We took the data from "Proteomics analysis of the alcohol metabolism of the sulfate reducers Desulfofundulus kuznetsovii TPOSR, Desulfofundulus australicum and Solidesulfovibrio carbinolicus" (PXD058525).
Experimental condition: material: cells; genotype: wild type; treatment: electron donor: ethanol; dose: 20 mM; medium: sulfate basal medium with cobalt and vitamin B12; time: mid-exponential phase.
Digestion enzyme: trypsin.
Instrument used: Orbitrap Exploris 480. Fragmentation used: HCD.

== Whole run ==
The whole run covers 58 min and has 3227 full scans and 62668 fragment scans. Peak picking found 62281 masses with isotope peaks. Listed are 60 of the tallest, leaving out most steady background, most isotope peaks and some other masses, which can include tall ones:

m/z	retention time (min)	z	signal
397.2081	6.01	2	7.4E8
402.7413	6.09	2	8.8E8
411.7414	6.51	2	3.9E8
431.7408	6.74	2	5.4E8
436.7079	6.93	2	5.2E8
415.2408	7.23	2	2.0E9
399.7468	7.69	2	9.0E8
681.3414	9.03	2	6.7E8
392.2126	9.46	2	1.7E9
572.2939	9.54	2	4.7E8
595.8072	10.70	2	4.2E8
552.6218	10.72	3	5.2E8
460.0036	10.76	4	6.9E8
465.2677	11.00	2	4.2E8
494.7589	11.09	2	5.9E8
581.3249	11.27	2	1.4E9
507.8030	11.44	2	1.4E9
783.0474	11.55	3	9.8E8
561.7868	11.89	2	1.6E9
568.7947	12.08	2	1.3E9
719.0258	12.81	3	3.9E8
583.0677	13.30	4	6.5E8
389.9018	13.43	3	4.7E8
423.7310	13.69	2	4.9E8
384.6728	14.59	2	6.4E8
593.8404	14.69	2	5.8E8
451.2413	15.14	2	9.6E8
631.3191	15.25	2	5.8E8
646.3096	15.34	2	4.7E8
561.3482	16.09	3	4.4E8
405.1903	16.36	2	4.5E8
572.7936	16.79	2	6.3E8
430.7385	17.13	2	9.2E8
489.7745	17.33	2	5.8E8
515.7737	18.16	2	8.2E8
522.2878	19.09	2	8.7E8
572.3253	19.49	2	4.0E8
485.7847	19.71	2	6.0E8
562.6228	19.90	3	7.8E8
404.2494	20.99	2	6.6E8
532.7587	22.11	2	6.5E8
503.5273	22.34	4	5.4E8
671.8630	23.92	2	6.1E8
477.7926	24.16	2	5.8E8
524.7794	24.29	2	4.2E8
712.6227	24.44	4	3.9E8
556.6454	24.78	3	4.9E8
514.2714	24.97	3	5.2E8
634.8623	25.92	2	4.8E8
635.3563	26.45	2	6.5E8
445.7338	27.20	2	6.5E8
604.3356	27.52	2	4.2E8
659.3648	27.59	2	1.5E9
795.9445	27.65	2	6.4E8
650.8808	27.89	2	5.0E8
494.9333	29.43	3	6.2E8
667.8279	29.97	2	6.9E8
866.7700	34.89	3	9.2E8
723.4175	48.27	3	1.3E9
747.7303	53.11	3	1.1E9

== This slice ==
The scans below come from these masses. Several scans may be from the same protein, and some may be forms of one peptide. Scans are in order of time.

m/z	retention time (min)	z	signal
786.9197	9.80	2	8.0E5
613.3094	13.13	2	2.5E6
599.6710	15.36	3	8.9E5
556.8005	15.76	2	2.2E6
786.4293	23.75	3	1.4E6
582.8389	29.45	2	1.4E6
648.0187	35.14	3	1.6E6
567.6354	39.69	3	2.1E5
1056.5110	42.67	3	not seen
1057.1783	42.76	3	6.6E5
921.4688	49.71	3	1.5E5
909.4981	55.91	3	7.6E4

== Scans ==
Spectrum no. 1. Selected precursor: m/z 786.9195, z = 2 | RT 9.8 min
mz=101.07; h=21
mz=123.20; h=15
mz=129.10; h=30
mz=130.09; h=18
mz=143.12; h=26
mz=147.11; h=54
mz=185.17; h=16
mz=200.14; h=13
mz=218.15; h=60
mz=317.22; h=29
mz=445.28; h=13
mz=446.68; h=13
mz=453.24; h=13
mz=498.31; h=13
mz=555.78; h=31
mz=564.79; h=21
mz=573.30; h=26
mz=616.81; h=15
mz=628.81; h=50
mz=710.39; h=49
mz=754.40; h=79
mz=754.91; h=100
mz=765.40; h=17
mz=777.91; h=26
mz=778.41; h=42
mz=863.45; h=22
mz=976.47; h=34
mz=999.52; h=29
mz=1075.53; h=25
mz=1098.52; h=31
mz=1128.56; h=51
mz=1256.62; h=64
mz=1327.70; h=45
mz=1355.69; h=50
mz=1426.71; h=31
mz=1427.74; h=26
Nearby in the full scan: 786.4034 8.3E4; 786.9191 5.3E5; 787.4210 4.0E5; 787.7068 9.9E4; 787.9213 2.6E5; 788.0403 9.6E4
Best hit: LVERPDSTTEQVAK
How sure: 0.99
Alternative assignments: none
Annotated peaks:
101.07: immonium Q
129.10: y1-H2O+
130.09: y1-NH3+
147.11: y1+
185.17: a2+
200.14: y2-H2O+
218.15: y2+
317.22: y3+
445.28: y4+
498.31: b4+
555.78: b10-H2O++
564.79: b10++
628.81: b11++
710.39: b6+
777.91: parent-H2O++
778.41: parent-NH3++
863.45: y8+
999.52: b9+
1075.53: y10+
1128.56: b10+
1256.62: b11+
1327.70: a12+
1355.69: b12+
1426.71: b13+

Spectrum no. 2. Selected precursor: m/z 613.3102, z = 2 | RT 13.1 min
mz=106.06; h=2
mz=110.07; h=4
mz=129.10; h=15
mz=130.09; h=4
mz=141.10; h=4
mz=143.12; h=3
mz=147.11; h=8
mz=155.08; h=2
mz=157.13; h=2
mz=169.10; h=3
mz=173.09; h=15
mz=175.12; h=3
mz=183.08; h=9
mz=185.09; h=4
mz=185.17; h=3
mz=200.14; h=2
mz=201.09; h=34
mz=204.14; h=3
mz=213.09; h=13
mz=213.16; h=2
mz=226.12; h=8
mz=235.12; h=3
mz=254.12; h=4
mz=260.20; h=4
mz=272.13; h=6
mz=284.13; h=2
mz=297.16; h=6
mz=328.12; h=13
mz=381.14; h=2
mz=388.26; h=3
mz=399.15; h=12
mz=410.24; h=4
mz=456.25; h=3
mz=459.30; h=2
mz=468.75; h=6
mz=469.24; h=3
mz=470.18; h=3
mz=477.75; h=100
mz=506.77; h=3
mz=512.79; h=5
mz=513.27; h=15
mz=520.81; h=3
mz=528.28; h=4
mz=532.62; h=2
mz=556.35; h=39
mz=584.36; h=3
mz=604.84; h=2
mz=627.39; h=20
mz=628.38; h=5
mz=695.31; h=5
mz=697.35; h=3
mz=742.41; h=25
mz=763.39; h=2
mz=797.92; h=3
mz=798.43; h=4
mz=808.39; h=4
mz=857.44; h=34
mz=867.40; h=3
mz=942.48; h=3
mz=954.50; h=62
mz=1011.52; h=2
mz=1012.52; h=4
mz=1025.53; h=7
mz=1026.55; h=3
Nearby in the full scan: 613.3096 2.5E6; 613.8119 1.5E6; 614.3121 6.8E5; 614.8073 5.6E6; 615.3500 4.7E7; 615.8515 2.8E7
Best hit: EAAPDDAPAQLK
How sure: 0.99
Alternative assignments: none
Annotated peaks:
129.10: y1-H2O+
130.09: y1-NH3+
141.10: int AP-CO
147.11: y1+
169.10: int AP
173.09: a2+
183.08: b2-H2O+
185.09: int PD-CO
201.09: b2+
213.09: int PD
254.12: b3-H2O+
260.20: y2+
272.13: b3+
284.13: int APD
297.16: int PAQ
328.12: int PDD
388.26: y3+
399.15: int APDD
410.24: int PAQL
459.30: y4+
468.75: y9-H2O++
469.24: y9-NH3++
477.75: y9++
513.27: y10++
556.35: y5+
627.39: y6+
742.41: y7+
857.44: y8+
954.50: y9+
1025.53: y10+

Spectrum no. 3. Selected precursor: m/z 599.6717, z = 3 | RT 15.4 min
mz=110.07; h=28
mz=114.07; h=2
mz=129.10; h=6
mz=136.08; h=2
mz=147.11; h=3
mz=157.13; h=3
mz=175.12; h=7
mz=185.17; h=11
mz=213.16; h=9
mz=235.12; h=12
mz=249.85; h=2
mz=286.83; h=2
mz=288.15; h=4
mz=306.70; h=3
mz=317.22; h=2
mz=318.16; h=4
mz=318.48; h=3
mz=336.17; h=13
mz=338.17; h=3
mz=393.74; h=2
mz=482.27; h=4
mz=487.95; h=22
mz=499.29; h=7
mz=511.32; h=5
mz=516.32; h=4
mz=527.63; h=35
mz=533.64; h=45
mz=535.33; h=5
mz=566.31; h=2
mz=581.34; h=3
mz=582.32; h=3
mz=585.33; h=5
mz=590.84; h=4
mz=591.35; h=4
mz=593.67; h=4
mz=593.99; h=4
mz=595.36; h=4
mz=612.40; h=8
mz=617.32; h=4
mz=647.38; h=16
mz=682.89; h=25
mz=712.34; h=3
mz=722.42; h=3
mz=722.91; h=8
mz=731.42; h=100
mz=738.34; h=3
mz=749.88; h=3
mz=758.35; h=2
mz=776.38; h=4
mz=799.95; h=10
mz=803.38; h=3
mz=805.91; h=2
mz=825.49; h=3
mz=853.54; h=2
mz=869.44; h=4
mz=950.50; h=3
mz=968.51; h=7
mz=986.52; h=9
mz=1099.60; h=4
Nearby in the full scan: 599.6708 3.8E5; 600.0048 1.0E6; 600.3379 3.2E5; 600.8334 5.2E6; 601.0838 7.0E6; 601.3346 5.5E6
Best hit: TPHPAGTNPAGLAPALRR
How sure: 0.90
Alternative assignments: none
Annotated peaks:
110.07: immonium H
175.12: y1+
235.12: int PH
306.70: y5++
318.16: b3-H2O+
336.17: b3+
487.95: y15+++
511.32: y10++
533.64: y16+++
593.67: parent-H2O+++
593.99: parent-NH3+++
595.36: y5-NH3+
612.40: y5+
647.38: y13++
682.89: y14++
722.42: y15-H2O++
722.91: y15-NH3++
731.42: y15++
758.35: b8-H2O+
776.38: b8+
799.95: y16++
853.54: y8+

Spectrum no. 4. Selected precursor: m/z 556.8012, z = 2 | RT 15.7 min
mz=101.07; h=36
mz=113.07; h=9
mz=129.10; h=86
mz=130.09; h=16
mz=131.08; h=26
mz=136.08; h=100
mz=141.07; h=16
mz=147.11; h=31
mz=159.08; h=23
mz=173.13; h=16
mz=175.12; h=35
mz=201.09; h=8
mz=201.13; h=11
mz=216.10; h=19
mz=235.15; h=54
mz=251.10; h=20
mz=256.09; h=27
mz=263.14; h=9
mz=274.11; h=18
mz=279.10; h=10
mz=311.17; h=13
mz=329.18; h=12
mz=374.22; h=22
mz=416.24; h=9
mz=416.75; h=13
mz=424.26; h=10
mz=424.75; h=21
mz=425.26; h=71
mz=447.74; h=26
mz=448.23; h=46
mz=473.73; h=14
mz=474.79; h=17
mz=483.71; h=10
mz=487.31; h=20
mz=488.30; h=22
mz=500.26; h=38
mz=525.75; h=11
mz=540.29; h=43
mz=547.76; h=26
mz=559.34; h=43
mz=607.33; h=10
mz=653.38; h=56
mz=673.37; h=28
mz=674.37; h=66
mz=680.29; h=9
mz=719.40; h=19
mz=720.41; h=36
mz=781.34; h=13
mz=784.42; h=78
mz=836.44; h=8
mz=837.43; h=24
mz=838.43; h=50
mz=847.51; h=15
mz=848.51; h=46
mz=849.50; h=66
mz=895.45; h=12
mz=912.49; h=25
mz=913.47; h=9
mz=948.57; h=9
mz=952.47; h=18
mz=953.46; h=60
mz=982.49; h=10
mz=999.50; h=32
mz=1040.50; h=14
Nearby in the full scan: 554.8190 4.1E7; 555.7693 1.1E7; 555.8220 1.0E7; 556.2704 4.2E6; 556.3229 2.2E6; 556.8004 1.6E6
Best hit: LSQMIDHIR
How sure: 0.99
Alternative assignments: none
Annotated peaks:
101.07: immonium Q
173.13: a2+
175.12: y1+
201.13: b2+
311.17: b3-H2O+
329.18: b3+
425.26: y3+
447.74: y7-H2O++
448.23: y7-NH3++
500.26: y8++
540.29: y4+
653.38: y5+
784.42: y6+
895.45: y7-NH3+
912.49: y7+
982.49: y8-NH3+
999.50: y8+

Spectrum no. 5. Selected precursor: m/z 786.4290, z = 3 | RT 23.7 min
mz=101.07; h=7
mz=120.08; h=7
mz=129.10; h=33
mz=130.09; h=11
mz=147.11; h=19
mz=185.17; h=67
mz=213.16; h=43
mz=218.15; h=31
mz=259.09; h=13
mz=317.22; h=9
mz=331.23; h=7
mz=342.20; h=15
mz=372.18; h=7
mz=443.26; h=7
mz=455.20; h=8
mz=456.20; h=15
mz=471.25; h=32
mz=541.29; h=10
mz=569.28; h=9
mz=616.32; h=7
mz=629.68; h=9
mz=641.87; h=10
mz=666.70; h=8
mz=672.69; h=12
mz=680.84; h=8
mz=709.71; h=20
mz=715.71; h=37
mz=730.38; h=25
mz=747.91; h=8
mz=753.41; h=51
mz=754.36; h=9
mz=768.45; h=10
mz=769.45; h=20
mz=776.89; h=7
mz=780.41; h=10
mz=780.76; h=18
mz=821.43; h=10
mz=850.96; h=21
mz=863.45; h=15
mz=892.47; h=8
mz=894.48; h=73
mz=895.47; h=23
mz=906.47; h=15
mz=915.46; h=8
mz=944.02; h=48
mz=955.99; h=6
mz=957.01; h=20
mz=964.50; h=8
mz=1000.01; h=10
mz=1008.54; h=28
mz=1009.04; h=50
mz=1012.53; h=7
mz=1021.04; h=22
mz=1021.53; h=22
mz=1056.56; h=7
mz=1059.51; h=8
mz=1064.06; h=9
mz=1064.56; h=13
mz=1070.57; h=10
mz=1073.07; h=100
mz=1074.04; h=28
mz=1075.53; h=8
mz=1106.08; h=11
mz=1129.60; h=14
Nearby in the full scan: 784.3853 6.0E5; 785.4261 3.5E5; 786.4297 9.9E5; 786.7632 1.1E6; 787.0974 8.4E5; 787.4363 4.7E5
Compared with scan 1, this peptide measures about 784.44 Da heavier. The peaks in common include that scan's y1+, y2+, y3+, y8+ and y10+. Moved by the same mass, divided by the ion's charge: that scan's b10++ to 957.01 (b17++ here), b11++ to 1021.04 (b18++ here).
Best hit: VLEEVSKLVERPDSTTEQVAK
How sure: 0.99
Alternative assignments: none
Annotated peaks:
101.07: immonium Q
129.10: y1-H2O+
130.09: y1-NH3+
147.11: y1+
185.17: a2+
213.16: b2+
218.15: y2+
259.09: int EE
317.22: y3+
342.20: b3+
443.26: a4+
471.25: b4+
616.32: y11++
641.87: b11++
672.69: y18+++
680.84: y12++
715.71: y19+++
730.38: y13++
747.91: b13++
753.41: y20+++
780.41: parent-H2O+++
780.76: parent-NH3+++
850.96: y15++
863.45: y8+
892.47: b16++
894.48: y16++
944.02: y17++
957.01: b17++
1000.01: y18-NH3++
1008.54: y18++
1009.04: y18++ isotope
1012.53: b18-NH3++
1021.04: b18++
1064.06: y19-H2O++
1064.56: y19-NH3++
1070.57: b19++
1073.07: y19++
1075.53: y10+
1106.08: b20++
1129.60: y20++

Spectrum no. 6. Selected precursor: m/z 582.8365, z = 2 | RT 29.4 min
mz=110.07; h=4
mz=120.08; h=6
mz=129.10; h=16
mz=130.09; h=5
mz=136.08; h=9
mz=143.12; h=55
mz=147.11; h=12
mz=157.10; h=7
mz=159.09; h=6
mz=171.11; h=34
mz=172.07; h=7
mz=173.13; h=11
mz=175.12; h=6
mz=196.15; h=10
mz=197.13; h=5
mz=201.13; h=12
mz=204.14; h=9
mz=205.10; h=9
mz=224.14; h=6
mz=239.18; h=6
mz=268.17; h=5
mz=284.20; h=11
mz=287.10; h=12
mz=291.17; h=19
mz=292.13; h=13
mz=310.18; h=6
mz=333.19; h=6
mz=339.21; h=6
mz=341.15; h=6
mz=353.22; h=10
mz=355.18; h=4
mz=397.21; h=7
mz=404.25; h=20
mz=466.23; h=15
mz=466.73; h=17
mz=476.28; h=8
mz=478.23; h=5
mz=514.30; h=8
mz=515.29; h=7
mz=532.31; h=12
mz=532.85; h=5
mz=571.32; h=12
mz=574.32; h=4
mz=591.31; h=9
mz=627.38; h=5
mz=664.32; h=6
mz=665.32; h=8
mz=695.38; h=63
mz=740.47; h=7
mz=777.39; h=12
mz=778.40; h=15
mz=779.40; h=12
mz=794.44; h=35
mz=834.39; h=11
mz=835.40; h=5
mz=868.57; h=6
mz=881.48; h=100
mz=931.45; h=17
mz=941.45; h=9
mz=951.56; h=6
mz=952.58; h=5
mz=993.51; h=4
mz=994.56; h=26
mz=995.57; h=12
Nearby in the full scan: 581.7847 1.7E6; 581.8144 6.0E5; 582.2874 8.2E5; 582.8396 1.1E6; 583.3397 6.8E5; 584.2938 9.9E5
Best hit: GLLSVYQLSGK
How sure: 0.99
Alternative assignments: none
Annotated peaks:
129.10: y1-H2O+
130.09: y1-NH3+
136.08: immonium Y
143.12: a2+
147.11: y1+
171.11: b2+
173.13: int LS-CO
201.13: int LS
204.14: y2+
284.20: b3+
291.17: y3+
292.13: int YQ
353.22: b4-H2O+
404.25: y4+
478.23: int SVYQ
514.30: y5-H2O+
515.29: y5-NH3+
532.31: y5+
695.38: y6+
794.44: y7+
881.48: y8+
994.56: y9+

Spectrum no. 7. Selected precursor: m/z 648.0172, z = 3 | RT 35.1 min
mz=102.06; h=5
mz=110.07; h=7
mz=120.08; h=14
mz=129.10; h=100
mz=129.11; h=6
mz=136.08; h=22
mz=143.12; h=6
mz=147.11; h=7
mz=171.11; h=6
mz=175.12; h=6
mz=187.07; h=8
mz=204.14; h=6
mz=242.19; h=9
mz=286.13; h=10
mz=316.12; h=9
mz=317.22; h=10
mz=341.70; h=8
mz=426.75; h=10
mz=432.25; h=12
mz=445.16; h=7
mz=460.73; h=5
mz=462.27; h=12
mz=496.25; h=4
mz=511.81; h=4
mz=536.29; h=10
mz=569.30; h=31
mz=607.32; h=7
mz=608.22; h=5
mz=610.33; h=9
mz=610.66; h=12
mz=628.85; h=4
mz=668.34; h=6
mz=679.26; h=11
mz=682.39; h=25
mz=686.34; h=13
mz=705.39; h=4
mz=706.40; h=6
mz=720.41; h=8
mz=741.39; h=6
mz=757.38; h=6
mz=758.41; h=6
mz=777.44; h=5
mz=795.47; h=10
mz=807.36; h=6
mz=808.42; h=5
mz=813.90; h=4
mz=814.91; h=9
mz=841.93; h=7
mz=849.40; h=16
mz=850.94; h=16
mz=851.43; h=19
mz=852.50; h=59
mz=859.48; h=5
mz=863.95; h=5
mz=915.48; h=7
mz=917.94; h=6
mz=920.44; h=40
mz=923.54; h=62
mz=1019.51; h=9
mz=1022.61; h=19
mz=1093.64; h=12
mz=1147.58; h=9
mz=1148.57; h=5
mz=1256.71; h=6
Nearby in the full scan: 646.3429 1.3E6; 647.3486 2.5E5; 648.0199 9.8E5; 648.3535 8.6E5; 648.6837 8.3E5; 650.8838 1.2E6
Best hit: LKDAEEYAVAGLLHDLGK
How sure: 0.99
Alternative assignments: none
Annotated peaks:
102.06: immonium E
110.07: immonium H
129.10: y1-H2O+
136.08: immonium Y
143.12: int AV-CO
147.11: y1+
171.11: int AV
187.07: int DA
204.14: y2+
242.19: b2+
316.12: int DAE
317.22: y3+
341.70: y6++
426.75: y8++
432.25: y4+
445.16: int DAEE
460.73: b8++
462.27: y9++
511.81: y10++
569.30: y5+
610.33: y17+++
610.66: y17+++ isotope
628.85: y12++
668.34: b6-H2O+
682.39: y6+
686.34: b6+
795.47: y7+
841.93: y16-H2O++
849.40: b7+
850.94: y16++
851.43: y16++ isotope
852.50: y8+
920.44: b8+
923.54: y9+
1019.51: b9+
1022.61: y10+
1093.64: y11+
1147.58: b11+
1256.71: y12+

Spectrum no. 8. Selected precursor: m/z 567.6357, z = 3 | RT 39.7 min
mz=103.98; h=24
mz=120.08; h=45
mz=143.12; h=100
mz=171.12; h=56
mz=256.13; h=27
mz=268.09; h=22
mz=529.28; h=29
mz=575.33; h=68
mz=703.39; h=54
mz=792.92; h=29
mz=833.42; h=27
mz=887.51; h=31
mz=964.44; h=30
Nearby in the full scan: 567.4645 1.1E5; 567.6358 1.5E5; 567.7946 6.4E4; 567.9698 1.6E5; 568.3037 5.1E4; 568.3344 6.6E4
Best hit: AVSPAMDAAALQTWLR
How sure: 0.90
Alternative assignments: none
Annotated peaks:
143.12: a2+
171.12: b2+
529.28: int LQTW
575.33: y4+
703.39: y5+
887.51: y7+

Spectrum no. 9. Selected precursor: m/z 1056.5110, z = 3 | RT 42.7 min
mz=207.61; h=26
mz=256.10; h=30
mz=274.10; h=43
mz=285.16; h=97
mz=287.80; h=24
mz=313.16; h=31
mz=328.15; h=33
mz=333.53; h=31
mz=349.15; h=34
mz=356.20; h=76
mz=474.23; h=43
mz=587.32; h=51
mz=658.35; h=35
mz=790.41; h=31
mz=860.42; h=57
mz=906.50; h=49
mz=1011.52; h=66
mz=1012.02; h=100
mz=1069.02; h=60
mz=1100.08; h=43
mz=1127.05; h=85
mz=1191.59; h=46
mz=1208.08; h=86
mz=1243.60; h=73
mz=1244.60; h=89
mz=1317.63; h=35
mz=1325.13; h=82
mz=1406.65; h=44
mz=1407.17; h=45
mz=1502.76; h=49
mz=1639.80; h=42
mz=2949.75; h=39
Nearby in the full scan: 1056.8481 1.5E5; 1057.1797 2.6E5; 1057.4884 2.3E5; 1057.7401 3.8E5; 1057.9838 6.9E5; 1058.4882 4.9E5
Best hit: AVNAYYAYDDPTALHLAQQAMAMAPDSLR
How sure: 0.90
Alternative assignments: none
Annotated peaks:
285.16: b3+
349.15: int NAY
356.20: b4+
587.32: y5+
658.35: y6+
860.42: y8+
1011.52: y19++
1012.02: y19++ isotope
1069.02: y20++
1208.08: y22++
1243.60: y23++
1325.13: y24++
1406.65: y25++
1502.76: y14+
1639.80: y15+

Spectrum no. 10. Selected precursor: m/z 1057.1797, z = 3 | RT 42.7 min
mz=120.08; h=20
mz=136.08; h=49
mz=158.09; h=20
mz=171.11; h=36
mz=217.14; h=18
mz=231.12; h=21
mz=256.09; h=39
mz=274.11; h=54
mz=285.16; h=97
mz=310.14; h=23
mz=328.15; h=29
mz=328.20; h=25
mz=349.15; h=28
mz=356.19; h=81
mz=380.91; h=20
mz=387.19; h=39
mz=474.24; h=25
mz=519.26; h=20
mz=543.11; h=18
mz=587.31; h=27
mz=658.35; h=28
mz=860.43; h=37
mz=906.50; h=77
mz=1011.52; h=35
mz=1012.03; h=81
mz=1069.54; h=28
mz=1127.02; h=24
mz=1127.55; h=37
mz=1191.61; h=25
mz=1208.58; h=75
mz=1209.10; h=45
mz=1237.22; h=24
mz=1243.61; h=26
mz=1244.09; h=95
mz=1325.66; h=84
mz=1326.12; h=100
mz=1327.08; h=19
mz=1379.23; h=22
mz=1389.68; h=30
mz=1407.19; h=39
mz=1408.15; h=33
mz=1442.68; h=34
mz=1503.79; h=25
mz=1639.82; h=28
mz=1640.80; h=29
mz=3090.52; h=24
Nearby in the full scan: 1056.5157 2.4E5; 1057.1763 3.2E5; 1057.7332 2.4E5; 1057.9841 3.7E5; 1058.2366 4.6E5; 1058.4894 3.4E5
Best hit: AVNAYYAYDDPTALHLAQQ(deam)AMAMAPDSLR at M+1
How sure: 0.45
Alternative assignments: AVNAYYAYDDPTALHLAQ(deam)QAMAMAPDSLR at M+1 (confidence 0.40); AVNAYYAYDDPTALHLAQQAMAMAPDSLR at M+2 (confidence 0.05)
Annotated peaks (first sequence):
136.08: immonium Y
158.09: y1-NH3+
171.11: b2+
285.16: b3+
328.20: a4+
349.15: int NAY
356.19: b4+
519.26: b5+
587.31: y5+
658.35: y6+
860.43: y8+
1012.03: y19++
1069.54: y20++
1127.02: y21++
1208.58: y22++
1244.09: y23++
1442.68: y26++
1640.80: y15+

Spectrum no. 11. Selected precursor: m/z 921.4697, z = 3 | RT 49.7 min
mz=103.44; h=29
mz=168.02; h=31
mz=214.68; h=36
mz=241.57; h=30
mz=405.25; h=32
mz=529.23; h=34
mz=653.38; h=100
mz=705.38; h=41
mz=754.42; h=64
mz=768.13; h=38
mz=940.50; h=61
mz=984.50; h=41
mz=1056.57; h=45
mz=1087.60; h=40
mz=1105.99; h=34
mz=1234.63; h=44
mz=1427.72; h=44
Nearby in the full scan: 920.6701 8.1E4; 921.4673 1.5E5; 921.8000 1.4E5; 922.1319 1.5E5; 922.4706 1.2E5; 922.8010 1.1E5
Best hit: VVAETFPMAFELGPEGFWTPVANPR
How sure: 0.60
Alternative assignments: none
Annotated peaks:
653.38: y6+
754.42: y7+
940.50: y8+
1427.72: y13+

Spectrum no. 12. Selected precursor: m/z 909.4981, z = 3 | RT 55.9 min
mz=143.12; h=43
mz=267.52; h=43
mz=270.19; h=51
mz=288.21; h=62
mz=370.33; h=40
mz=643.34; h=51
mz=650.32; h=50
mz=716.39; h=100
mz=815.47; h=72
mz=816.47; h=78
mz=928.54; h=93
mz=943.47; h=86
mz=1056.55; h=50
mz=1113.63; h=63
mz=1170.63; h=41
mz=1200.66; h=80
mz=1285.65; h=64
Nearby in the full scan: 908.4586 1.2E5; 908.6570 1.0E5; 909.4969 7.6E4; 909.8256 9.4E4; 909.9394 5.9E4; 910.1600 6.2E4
Best hit: IRPADFENLLDELSGQLVELADLR
How sure: 0.90
Alternative assignments: none
Annotated peaks:
270.19: b2+
288.21: y2+
716.39: y6+
815.47: y7+
928.54: y8+
943.47: b8+
1056.55: b9+
1113.63: y10+
1200.66: y11+

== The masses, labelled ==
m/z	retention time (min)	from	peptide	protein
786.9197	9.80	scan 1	LVERPDSTTEQVAK	HD family phosphohydrolase (A0A4V0YQK4)
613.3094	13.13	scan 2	EAAPDDAPAQLK	Tetratricopeptide repeat protein (A0A4P6HR59)
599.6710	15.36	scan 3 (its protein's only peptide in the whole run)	TPHPAGTNPAGLAPALRR	histidine kinase (A0A4P6HHP8) (rests on one peptide)
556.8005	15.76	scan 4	LSQMIDHIR	Tetratricopeptide repeat protein (A0A4P6HR59)
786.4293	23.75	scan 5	VLEEVSKLVERPDSTTEQVAK	HD family phosphohydrolase (A0A4V0YQK4)
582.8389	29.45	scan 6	GLLSVYQLSGK	Tetratricopeptide repeat protein (A0A4P6HR59)
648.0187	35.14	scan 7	LKDAEEYAVAGLLHDLGK	HD family phosphohydrolase (A0A4V0YQK4)
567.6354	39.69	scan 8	AVSPAMDAAALQTWLR	Tetratricopeptide repeat protein (A0A4P6HR59)
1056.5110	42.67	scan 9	AVNAYYAYDDPTALHLAQQAMAMAPDSLR	Tetratricopeptide repeat protein (A0A4P6HR59)
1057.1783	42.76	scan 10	AVNAYYAYDDPTALHLAQQ(deam)AMAMAPDSLR at M+1 (uncertain)	Tetratricopeptide repeat protein (A0A4P6HR59)
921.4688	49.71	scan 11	VVAETFPMAFELGPEGFWTPVANPR (uncertain)	Tetratricopeptide repeat protein (A0A4P6HR59), if the peptide is right
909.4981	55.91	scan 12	IRPADFENLLDELSGQLVELADLR	HD family phosphohydrolase (A0A4V0YQK4)

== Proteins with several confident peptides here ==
- Scans 1, 5, 7 and 12: 4 peptides of HD family phosphohydrolase (C3Y92_04885, A0A4V0YQK4, Solidesulfovibrio carbinolicus). These scans cover residues 25-45, 127-144 and 254-277 of its 279 residues.
- Scans 2, 4, 6, 8, 9 and 10: 5 peptides of Tetratricopeptide repeat protein (C3Y92_16260, A0A4P6HR59, Solidesulfovibrio carbinolicus). These scans cover residues 903-913, 926-937, 986-994, 1200-1215 and 1262-1290 of its 1619 residues. Scan 11 may belong here too.